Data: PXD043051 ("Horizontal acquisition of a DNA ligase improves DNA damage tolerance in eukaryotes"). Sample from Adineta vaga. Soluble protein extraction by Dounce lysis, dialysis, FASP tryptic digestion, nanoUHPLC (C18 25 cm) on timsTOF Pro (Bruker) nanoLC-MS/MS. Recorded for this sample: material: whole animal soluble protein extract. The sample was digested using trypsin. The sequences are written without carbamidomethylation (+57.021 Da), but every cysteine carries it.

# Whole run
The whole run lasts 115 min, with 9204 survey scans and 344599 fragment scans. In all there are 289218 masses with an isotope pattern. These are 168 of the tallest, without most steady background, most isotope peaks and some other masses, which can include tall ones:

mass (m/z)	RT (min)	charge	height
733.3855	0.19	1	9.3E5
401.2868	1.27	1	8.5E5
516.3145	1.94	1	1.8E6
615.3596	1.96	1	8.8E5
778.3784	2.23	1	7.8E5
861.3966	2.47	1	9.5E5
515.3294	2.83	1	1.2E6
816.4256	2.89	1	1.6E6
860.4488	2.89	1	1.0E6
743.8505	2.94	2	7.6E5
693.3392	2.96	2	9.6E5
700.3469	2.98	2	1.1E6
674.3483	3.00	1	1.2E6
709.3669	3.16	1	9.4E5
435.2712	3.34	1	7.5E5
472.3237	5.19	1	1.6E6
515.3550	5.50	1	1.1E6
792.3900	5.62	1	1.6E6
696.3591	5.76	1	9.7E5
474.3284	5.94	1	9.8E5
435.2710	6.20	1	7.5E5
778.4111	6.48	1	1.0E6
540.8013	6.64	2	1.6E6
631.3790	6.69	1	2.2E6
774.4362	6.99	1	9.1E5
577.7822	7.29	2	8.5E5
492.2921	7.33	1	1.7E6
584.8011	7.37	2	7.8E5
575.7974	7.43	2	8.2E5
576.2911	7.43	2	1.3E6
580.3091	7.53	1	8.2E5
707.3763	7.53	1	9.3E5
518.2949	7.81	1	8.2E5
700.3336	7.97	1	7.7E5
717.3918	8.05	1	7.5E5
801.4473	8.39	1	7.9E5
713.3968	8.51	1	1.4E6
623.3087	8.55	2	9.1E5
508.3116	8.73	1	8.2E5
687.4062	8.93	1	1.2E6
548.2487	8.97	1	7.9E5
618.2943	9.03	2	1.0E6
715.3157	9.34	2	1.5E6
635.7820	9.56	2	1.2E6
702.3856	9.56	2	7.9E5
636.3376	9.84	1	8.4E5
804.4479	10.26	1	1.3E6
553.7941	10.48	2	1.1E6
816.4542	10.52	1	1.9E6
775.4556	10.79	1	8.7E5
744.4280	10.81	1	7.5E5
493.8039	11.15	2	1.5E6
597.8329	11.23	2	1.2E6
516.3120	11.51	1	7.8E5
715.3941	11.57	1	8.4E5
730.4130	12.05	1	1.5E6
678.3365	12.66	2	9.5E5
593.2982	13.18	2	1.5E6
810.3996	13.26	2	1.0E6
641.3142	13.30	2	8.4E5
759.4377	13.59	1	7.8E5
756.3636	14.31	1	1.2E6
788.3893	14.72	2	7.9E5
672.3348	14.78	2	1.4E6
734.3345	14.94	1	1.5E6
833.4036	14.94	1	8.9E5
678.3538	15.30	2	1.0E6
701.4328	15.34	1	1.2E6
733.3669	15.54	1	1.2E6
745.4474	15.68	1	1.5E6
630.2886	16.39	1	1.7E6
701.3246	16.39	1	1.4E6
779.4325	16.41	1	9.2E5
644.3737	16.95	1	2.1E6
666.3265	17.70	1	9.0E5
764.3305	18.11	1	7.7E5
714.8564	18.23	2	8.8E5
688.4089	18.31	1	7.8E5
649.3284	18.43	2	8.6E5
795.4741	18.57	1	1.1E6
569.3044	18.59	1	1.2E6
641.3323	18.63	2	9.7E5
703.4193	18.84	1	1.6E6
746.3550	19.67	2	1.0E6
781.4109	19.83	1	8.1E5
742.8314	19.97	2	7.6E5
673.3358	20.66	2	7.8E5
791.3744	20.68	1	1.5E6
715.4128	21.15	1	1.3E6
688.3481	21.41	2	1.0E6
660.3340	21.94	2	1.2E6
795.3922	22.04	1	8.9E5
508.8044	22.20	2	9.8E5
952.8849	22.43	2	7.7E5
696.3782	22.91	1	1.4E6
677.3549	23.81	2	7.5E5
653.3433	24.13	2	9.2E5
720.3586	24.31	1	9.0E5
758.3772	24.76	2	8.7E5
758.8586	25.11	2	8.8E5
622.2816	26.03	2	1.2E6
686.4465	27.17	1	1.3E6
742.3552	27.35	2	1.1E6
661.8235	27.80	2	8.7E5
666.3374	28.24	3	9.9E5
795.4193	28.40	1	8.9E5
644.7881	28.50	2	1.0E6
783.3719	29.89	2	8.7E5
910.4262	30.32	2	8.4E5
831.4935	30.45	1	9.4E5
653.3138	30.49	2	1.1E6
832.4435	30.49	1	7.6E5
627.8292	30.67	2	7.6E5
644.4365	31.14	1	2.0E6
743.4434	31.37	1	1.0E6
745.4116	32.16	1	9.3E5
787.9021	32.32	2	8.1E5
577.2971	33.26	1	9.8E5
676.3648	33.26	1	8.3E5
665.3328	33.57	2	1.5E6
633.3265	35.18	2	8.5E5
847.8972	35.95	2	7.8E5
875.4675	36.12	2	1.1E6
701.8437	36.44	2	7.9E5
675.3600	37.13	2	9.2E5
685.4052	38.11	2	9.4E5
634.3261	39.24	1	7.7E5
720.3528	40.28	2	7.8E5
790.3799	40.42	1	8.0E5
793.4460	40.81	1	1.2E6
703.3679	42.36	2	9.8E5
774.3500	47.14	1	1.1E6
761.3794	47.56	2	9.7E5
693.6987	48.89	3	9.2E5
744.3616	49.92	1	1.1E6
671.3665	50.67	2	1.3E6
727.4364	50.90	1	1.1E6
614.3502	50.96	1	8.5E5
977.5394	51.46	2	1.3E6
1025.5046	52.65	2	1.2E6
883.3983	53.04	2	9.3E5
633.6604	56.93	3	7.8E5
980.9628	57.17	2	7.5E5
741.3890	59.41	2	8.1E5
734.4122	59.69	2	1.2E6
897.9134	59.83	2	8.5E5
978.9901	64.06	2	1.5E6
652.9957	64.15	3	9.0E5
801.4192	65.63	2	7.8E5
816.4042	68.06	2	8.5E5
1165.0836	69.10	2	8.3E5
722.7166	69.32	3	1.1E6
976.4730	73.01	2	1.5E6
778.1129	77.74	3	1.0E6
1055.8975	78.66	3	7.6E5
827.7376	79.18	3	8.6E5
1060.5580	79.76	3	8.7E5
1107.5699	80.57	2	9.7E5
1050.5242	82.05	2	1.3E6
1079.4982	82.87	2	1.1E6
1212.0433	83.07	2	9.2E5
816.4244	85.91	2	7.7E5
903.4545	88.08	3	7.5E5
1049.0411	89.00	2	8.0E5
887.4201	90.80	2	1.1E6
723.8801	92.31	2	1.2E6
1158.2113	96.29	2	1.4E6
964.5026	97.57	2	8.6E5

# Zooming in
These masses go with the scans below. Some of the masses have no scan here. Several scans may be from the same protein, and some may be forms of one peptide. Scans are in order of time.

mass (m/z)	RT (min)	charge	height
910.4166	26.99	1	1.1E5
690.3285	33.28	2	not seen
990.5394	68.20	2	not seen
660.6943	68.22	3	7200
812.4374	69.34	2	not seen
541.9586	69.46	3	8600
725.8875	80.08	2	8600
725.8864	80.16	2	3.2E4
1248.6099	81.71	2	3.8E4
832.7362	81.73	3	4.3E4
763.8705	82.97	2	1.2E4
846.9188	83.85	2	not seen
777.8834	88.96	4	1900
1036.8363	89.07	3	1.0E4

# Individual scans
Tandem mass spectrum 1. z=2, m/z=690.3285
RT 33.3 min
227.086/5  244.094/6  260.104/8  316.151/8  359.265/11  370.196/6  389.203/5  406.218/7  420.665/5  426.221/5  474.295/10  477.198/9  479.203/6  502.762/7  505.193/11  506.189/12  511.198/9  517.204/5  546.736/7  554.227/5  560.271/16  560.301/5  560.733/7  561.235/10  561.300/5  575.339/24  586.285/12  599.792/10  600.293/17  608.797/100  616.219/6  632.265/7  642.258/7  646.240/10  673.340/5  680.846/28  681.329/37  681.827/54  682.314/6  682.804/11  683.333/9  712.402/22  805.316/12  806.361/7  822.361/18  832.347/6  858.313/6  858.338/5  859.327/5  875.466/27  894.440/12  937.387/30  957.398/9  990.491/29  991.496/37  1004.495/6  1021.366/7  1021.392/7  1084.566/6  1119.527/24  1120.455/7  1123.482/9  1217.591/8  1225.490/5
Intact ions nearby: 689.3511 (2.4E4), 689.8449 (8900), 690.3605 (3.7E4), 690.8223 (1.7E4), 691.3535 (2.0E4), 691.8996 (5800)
Peptide: YPDEYHTDVLK
Estimated confidence: 99%
Competing matches: n/a
Annotation:
| m/z | ion |
|---|---|
| 359.27 | y3 |
| 474.30 | y4 |
| 575.34 | y5 |
| 712.40 | y6 |
| 875.47 | y7 |
| 1004.50 | y8 |
| 502.76 | y8²⁺ |
| 1119.53 | y9 |
| 560.27 | y9²⁺ |
| 608.80 | y10²⁺ |
| 505.19 | b4 |
| 805.32 | b6 |
| 1021.39 | b8 |
| 511.20 | b8²⁺ |
| 1120.46 | b9 |
| 560.73 | b9²⁺ |
| 599.79 | y10-H2O²⁺ |
| 600.29 | y10-NH3²⁺ |
| 477.20 | a4 |
| 681.33 | precursor-H2O²⁺ |
| 681.83 | precursor-NH3²⁺ |
| 316.15 | int. TDV |
| 517.20 | int. YHTD |

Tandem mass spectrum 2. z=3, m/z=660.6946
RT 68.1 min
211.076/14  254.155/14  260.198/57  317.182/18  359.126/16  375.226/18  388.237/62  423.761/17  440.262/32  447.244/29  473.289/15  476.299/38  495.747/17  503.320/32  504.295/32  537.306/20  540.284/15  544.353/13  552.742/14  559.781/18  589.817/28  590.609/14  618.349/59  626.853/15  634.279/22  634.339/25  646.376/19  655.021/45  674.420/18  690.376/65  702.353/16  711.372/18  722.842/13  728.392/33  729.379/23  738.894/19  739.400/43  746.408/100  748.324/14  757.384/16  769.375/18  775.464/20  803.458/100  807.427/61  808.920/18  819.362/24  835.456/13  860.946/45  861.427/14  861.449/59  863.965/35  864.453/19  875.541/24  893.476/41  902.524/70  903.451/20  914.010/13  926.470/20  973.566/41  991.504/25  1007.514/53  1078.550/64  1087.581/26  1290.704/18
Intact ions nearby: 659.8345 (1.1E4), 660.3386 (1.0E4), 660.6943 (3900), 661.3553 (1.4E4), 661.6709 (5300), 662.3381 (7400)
Peptide: GPVLHWLVANFQDKDLK
Estimated confidence: 99%
Competing matches: n/a
Annotation:
| m/z | ion |
|---|---|
| 260.20 | y2 |
| 375.23 | y3 |
| 503.32 | y4 |
| 618.35 | y5 |
| 746.41 | y6 |
| 893.48 | y7 |
| 447.24 | y7²⁺ |
| 1007.51 | y8 |
| 1078.55 | y9 |
| 1290.70 | y11 |
| 738.89 | y12²⁺ |
| 807.43 | y13²⁺ |
| 863.97 | y14²⁺ |
| 254.16 | b3 |
| 504.30 | b5 |
| 690.38 | b6 |
| 803.46 | b7 |
| 902.52 | b8 |
| 973.57 | b9 |
| 860.95 | b15²⁺ |
| 728.39 | y6-H2O |
| 729.38 | y6-NH3 |
| 495.75 | y8-NH3²⁺ |
| 476.30 | a5 |
| 775.46 | a7 |
| 655.02 | precursor-NH3³⁺ |
| 861.45 | b15²⁺ isotope |

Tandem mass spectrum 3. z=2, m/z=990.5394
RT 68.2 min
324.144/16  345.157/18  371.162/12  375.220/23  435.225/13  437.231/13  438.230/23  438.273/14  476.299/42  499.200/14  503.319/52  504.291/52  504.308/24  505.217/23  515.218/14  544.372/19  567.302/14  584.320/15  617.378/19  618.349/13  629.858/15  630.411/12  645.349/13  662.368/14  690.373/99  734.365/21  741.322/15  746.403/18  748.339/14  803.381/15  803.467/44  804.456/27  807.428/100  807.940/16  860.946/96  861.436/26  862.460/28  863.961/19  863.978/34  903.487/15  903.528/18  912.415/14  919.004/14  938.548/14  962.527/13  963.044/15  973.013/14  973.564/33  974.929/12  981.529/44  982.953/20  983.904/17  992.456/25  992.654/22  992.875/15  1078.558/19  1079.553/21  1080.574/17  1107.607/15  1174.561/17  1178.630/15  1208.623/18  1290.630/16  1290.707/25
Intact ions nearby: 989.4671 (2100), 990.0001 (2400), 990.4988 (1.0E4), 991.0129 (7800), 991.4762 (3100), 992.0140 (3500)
Same neutral mass as scan 2, at another charge and at about the same time. Shared peaks include scan 2's y3, y4, y5, y6, y9, y11, y13²⁺ and y14²⁺.
Peptide: GPVLHWLVANFQDKDLK
Estimated confidence: 99%
Competing matches: n/a
Annotation:
| m/z | ion |
|---|---|
| 375.22 | y3 |
| 503.32 | y4 |
| 618.35 | y5 |
| 746.40 | y6 |
| 1078.56 | y9 |
| 1290.71 | y11 |
| 807.43 | y13²⁺ |
| 863.96 | y14²⁺ |
| 504.29 | b5 |
| 690.37 | b6 |
| 803.47 | b7 |
| 973.56 | b9 |
| 860.95 | b15²⁺ |
| 476.30 | a5 |
| 981.53 | precursor-H2O²⁺ |
| 324.14 | int. HW |
| 437.23 | int. LHW |
| 1079.55 | y9 isotope |

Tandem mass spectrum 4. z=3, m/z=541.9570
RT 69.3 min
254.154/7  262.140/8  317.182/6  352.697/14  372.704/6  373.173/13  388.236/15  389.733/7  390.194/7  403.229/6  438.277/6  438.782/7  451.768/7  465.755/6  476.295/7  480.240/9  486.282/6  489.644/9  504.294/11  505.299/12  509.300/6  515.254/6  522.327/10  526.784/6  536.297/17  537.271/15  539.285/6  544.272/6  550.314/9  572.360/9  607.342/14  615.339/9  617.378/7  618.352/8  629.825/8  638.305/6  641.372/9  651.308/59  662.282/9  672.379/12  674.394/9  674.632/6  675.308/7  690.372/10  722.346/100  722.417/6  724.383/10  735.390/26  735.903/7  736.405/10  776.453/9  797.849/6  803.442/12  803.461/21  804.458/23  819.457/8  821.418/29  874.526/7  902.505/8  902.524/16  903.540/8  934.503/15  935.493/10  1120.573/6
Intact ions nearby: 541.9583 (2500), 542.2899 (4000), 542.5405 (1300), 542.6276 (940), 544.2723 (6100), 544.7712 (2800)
Against scan 2, this peptide measures about 356.21 Da lighter. Recurring here: scan 2's b3, b5, b6, b7 and b8. Shifted by that mass: scan 2's y5 to 262.14 (y2 here), y6 to 390.19 (y3 here), y7 to 537.27 (y4 here), y8 to 651.31 (y5 here), y9 to 722.35 (y6 here).
Peptide: GPVLHWLVANFQDK
Estimated confidence: 99%
Competing matches: n/a
Annotation:
| m/z | ion |
|---|---|
| 262.14 | y2 |
| 390.19 | y3 |
| 537.27 | y4 |
| 651.31 | y5 |
| 722.35 | y6 |
| 821.42 | y7 |
| 934.50 | y8 |
| 1120.57 | y9 |
| 735.39 | y12²⁺ |
| 254.15 | b3 |
| 504.29 | b5 |
| 690.37 | b6 |
| 803.46 | b7 |
| 902.52 | b8 |
| 451.77 | b8²⁺ |
| 373.17 | y3-NH3 |
| 486.28 | b5-H2O |
| 476.30 | a5 |
| 874.53 | a8 |
| 536.30 | int. VLHW |
| 550.31 | int. LHWL |

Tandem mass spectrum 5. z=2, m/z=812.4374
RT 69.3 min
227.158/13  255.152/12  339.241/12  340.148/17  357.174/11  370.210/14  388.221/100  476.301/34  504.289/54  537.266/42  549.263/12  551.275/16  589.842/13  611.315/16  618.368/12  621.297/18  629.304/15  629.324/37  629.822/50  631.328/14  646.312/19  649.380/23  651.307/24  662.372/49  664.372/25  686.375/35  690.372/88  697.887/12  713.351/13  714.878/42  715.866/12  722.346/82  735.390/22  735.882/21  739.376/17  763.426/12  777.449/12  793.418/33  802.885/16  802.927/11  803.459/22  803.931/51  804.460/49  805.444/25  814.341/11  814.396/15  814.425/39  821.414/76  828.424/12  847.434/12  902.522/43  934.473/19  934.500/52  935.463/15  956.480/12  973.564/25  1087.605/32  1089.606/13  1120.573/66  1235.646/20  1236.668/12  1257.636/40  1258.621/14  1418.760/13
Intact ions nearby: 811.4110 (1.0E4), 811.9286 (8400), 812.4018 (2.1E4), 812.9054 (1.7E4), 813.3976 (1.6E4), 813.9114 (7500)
Same neutral mass as scan 4, at another charge and at about the same time. Shared peaks include scan 4's b8, y4, y5, y6, y7, y8, y9 and y12²⁺.
Peptide: GPVLHWLVANFQDK
Estimated confidence: 99%
Competing matches: n/a
Annotation:
| m/z | ion |
|---|---|
| 537.27 | y4 |
| 651.31 | y5 |
| 722.35 | y6 |
| 821.41 | y7 |
| 934.50 | y8 |
| 1120.57 | y9 |
| 1257.64 | y10 |
| 629.32 | y10²⁺ |
| 735.39 | y12²⁺ |
| 504.29 | b5 |
| 690.37 | b6 |
| 803.46 | b7 |
| 902.52 | b8 |
| 973.56 | b9 |
| 1087.61 | b10 |
| 739.38 | b13²⁺ |
| 476.30 | a5 |
| 662.37 | a6 |
| 803.93 | precursor-NH3²⁺ |
| 629.82 | y10²⁺ isotope |

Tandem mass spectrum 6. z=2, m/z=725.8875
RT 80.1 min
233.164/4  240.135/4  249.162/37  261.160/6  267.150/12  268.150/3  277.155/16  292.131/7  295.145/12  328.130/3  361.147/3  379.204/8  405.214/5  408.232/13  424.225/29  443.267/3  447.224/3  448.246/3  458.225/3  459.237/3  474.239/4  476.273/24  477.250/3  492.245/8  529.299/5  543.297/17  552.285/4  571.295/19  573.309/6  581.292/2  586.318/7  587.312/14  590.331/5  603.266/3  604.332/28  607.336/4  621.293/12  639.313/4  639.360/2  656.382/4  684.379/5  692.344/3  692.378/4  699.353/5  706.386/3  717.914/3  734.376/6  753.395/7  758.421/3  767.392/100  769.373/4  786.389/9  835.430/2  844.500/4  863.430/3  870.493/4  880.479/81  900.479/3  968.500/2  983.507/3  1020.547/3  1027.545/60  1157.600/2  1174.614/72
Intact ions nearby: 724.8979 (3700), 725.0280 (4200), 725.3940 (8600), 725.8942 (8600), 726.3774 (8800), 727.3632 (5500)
Peptide: unassigned

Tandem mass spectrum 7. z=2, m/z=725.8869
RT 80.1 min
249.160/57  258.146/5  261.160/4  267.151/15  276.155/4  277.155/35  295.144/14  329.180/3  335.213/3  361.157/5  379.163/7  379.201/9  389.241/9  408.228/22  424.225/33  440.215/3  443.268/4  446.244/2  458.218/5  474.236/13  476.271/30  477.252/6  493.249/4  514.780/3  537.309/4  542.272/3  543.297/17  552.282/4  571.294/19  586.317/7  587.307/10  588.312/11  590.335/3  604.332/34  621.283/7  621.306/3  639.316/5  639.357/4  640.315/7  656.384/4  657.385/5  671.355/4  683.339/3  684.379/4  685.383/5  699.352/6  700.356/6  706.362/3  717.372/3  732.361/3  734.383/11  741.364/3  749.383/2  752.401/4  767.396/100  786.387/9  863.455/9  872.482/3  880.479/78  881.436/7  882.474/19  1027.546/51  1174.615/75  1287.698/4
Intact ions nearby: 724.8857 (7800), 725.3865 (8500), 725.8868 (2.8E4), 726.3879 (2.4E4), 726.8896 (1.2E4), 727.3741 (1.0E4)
Peptide: no confident match

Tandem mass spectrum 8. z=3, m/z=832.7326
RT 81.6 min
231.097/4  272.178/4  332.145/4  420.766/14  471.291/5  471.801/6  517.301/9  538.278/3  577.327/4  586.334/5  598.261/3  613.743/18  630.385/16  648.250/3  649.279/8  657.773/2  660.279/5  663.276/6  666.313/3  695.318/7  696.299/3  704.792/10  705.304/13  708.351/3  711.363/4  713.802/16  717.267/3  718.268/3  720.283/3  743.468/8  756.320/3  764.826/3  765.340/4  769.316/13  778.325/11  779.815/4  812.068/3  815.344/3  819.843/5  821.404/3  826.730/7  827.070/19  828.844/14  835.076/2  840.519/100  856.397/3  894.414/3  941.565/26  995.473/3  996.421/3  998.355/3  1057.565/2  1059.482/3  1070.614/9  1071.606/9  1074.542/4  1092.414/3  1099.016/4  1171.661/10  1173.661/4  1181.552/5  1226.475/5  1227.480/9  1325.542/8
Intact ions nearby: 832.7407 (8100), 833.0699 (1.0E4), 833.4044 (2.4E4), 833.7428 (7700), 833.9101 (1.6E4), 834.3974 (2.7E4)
Peptide: LWEEHWDDDVTETPLIEQLK
Estimated confidence: 99%
Competing matches: n/a
Annotation:
| m/z | ion |
|---|---|
| 517.30 | y4 |
| 630.39 | y5 |
| 743.47 | y6 |
| 840.52 | y7 |
| 420.77 | y7²⁺ |
| 941.57 | y8 |
| 471.29 | y8²⁺ |
| 1070.61 | y9 |
| 1171.66 | y10 |
| 586.33 | y10²⁺ |
| 1099.02 | y18²⁺ |
| 695.32 | b5 |
| 996.42 | b7 |
| 1226.48 | b9 |
| 613.74 | b9²⁺ |
| 1325.54 | b10 |
| 663.28 | b10²⁺ |
| 713.80 | b11²⁺ |
| 778.33 | b12²⁺ |
| 828.84 | b13²⁺ |
| 577.33 | y10-H2O²⁺ |
| 704.79 | b11-H2O²⁺ |
| 769.32 | b12-H2O²⁺ |
| 819.84 | b13-H2O²⁺ |
| 272.18 | a2 |
| 826.73 | precursor-H2O³⁺ |
| 827.07 | precursor-NH3³⁺ |
| 231.10 | int. TE |
| 332.15 | int. TET |

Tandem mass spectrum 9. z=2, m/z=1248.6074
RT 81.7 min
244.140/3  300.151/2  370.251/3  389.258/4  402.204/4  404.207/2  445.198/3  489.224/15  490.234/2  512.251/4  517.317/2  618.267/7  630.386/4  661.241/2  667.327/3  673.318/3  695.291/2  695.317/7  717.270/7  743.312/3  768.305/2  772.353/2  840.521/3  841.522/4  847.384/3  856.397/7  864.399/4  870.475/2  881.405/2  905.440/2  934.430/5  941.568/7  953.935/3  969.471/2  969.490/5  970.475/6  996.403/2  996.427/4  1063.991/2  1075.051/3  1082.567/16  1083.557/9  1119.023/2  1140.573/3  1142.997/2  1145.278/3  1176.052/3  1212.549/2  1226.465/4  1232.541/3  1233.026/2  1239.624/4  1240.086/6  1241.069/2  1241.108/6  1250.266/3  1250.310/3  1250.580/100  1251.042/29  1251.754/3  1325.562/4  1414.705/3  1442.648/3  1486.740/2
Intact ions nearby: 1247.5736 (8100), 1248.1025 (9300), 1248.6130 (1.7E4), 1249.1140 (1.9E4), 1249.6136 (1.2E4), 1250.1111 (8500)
The same neutral mass as scan 8, at another charge and at about the same time. The peaks in common include that scan's b5, b7, b9, b10, y5, y7 and y8.
Peptide: LWEEHWDDDVTETPLIEQLK
Estimated confidence: 90%
Competing matches: n/a
Annotation:
| m/z | ion |
|---|---|
| 630.39 | y5 |
| 840.52 | y7 |
| 941.57 | y8 |
| 695.32 | b5 |
| 881.41 | b6 |
| 996.43 | b7 |
| 1226.47 | b9 |
| 1325.56 | b10 |
| 1119.02 | b18²⁺ |
| 667.33 | a5 |
| 1239.62 | precursor-H2O²⁺ |
| 1240.09 | precursor-NH3²⁺ |

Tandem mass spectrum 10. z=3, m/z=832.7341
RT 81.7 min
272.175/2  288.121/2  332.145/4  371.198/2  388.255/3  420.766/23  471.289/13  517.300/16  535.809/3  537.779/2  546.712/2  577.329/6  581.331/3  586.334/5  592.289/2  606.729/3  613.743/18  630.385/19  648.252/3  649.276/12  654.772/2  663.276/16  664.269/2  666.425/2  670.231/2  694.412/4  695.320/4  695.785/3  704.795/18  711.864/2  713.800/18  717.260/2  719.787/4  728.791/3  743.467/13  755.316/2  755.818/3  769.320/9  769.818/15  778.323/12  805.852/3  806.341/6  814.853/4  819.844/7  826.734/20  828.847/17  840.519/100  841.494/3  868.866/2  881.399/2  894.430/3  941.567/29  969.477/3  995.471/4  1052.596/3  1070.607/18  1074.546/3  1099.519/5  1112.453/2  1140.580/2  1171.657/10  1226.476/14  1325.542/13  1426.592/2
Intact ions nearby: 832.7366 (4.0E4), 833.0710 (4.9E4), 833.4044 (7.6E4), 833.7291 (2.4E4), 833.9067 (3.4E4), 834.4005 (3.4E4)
Same precursor as scan 8 and at about the same time. Recurring here: scan 8's y6, y7, y7²⁺, y8, y8²⁺, y9, y10 and y10²⁺.
Peptide: LWEEHWDDDVTETPLIEQLK
Estimated confidence: 99%
Competing matches: n/a
Annotation:
| m/z | ion |
|---|---|
| 388.26 | y3 |
| 517.30 | y4 |
| 630.39 | y5 |
| 743.47 | y6 |
| 840.52 | y7 |
| 420.77 | y7²⁺ |
| 941.57 | y8 |
| 471.29 | y8²⁺ |
| 1070.61 | y9 |
| 535.81 | y9²⁺ |
| 1171.66 | y10 |
| 586.33 | y10²⁺ |
| 695.32 | b5 |
| 881.40 | b6 |
| 1226.48 | b9 |
| 613.74 | b9²⁺ |
| 1325.54 | b10 |
| 663.28 | b10²⁺ |
| 1426.59 | b11 |
| 713.80 | b11²⁺ |
| 778.32 | b12²⁺ |
| 828.85 | b13²⁺ |
| 1052.60 | y9-H2O |
| 577.33 | y10-H2O²⁺ |
| 704.80 | b11-H2O²⁺ |
| 769.32 | b12-H2O²⁺ |
| 819.84 | b13-H2O²⁺ |
| 272.18 | a2 |
| 826.73 | precursor-H2O³⁺ |
| 332.15 | int. TET |
| 581.33 | int. PLIEQ |
| 694.41 | int. PLIEQL |
| 769.82 | b12-H2O²⁺ isotope |

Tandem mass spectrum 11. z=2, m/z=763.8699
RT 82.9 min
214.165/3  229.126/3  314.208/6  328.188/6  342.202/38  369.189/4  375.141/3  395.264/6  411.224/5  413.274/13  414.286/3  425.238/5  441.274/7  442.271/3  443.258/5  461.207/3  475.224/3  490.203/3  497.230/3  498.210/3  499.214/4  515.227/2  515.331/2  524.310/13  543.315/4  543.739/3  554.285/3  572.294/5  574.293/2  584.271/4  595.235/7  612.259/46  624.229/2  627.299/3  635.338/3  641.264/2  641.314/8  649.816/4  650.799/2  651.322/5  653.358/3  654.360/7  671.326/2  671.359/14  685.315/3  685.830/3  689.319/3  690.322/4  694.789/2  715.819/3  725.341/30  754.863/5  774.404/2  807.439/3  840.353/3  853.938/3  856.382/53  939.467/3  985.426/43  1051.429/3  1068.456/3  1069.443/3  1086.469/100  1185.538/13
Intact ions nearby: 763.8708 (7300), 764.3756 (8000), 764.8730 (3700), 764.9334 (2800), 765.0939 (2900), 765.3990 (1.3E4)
Peptide: LDLVTEMLNCYR
Estimated confidence: 99%
Competing matches: n/a
Annotation:
| m/z | ion |
|---|---|
| 498.21 | y3 |
| 612.26 | y4 |
| 725.34 | y5 |
| 856.38 | y6 |
| 985.43 | y7 |
| 1086.47 | y8 |
| 543.74 | y8²⁺ |
| 1185.54 | y9 |
| 649.82 | y10²⁺ |
| 342.20 | b3 |
| 441.27 | b4 |
| 671.36 | b6 |
| 595.24 | y4-NH3 |
| 1068.46 | y8-H2O |
| 1069.44 | y8-NH3 |
| 584.27 | y9-H2O²⁺ |
| 524.31 | b5-H2O |
| 653.36 | b6-H2O |
| 314.21 | a3 |
| 413.27 | a4 |
| 754.86 | precursor-H2O²⁺ |
| 328.19 | int. DLV |
| 461.21 | int. VTEM |
| 475.22 | int. TEML |

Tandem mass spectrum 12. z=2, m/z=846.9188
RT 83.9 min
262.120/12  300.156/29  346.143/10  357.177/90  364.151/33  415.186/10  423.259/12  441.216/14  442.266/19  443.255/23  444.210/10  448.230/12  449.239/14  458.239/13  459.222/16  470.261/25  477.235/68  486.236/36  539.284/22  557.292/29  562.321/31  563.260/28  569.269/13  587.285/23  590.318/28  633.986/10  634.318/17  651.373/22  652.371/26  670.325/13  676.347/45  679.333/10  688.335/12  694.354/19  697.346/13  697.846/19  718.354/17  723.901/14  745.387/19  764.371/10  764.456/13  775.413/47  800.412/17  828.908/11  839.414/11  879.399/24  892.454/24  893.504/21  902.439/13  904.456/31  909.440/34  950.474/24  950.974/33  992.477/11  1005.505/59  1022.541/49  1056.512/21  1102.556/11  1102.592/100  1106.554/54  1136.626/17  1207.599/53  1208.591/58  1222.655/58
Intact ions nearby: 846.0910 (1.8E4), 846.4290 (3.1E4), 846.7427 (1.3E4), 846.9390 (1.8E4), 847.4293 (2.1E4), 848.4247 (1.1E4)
Peptide: DALWTTTEVLDCIR
Estimated confidence: 99%
Competing matches: n/a
Annotation:
| m/z | ion |
|---|---|
| 448.23 | y3 |
| 563.26 | y4 |
| 676.35 | y5 |
| 775.41 | y6 |
| 904.46 | y7 |
| 1005.51 | y8 |
| 1106.55 | y9 |
| 1207.60 | y10 |
| 697.35 | y11²⁺ |
| 300.16 | b3 |
| 486.24 | b4 |
| 587.29 | b5 |
| 688.34 | b6 |
| 569.27 | b5-H2O |
| 670.33 | b6-H2O |
| 458.24 | a4 |
| 697.85 | y11²⁺ isotope |

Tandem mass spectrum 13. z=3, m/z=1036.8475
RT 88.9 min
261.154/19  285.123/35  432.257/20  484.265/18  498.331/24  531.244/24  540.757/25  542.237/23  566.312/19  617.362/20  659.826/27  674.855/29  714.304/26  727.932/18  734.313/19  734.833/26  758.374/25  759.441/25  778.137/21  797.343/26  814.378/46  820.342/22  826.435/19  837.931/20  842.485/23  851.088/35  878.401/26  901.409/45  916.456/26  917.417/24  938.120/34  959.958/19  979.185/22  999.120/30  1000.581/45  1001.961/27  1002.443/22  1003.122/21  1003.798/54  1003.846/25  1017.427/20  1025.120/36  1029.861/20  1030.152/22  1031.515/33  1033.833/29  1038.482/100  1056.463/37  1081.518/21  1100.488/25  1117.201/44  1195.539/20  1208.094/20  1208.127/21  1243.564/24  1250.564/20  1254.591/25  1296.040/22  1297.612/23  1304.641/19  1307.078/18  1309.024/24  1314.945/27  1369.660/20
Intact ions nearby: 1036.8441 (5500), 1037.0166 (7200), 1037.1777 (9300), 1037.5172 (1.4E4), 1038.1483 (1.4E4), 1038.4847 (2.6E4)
Peptide: LWEEHWDDDVTETPLIEQLKQELNK
Estimated confidence: 60%
Competing matches: n/a
Annotation:
| m/z | ion |
|---|---|
| 261.15 | y2 |
| 759.44 | y6 |
| 1000.58 | y8 |

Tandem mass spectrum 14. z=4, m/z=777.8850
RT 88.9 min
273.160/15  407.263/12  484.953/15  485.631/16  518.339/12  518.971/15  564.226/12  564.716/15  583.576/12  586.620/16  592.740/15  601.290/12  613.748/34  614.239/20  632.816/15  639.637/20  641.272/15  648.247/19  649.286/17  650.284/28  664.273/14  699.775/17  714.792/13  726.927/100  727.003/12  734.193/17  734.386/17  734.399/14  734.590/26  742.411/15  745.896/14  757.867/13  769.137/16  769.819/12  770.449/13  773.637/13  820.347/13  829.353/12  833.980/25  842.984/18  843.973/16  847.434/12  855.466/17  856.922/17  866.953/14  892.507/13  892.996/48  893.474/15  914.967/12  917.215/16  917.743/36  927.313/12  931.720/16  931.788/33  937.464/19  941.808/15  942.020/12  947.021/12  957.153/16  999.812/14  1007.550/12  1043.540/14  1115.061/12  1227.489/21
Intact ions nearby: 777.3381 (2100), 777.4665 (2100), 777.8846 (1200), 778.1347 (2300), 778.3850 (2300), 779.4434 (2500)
Against scan 10, this peptide measures about 612.33 Da heavier. The peaks in common include that scan's b9²⁺. Moved by the same mass, divided by the ion's charge: that scan's y7²⁺ to 726.93 (y12²⁺ here), y10²⁺ to 892.51 (y15²⁺ here).
Peptide: LWEEHWDDDVTETPLIEQLKQELNK
Estimated confidence: 60%
Competing matches: n/a
Annotation:
| m/z | ion |
|---|---|
| 726.93 | y12²⁺ |
| 484.95 | y12³⁺ |
| 892.51 | y15²⁺ |
| 942.02 | y16²⁺ |
| 613.75 | b9²⁺ |
| 742.41 | y6-NH3 |
| 773.64 | precursor-NH3⁴⁺ |

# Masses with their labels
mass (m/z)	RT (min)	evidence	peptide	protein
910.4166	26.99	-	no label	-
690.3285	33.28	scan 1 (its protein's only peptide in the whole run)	YPDEYHTDVLK	Uncharacterized protein (A0A814B3I1) (rests on one peptide)
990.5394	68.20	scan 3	GPVLHWLVANFQDKDLK	Uncharacterized protein (A0A814H3A8)
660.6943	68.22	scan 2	GPVLHWLVANFQDKDLK	Uncharacterized protein (A0A814H3A8)
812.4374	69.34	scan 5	GPVLHWLVANFQDK	Uncharacterized protein (A0A814H3A8)
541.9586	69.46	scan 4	GPVLHWLVANFQDK	Uncharacterized protein (A0A814H3A8)
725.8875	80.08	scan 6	no label	-
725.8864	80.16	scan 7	no label	-
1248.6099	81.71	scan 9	LWEEHWDDDVTETPLIEQLK	26S proteasome complex subunit SEM1 (A0A814E8X3)
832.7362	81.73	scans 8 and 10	LWEEHWDDDVTETPLIEQLK	26S proteasome complex subunit SEM1 (A0A814E8X3)
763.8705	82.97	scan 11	LDLVTEMLNCYR	Uncharacterized protein (A0A814US51)
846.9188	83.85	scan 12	DALWTTTEVLDCIR	Uncharacterized protein (A0A814US51)
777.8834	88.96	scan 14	LWEEHWDDDVTETPLIEQLKQELNK (uncertain)	26S proteasome complex subunit SEM1 (A0A814E8X3), if the peptide is right
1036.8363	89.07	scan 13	LWEEHWDDDVTETPLIEQLKQELNK (uncertain)	26S proteasome complex subunit SEM1 (A0A814E8X3), if the peptide is right

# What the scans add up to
- Scans 2, 3, 4 and 5: 2 peptides of Uncharacterized protein (EDS130_LOCUS15029, A0A814H3A8, Adineta ricciae). These scans cover residues 86-102 of its 171 residues.
- Scans 11 and 12: 2 peptides of Uncharacterized protein (IZO911_LOCUS27277, A0A814US51, Adineta steineri). These scans cover residues 62-75 and 86-97 of its 231 residues.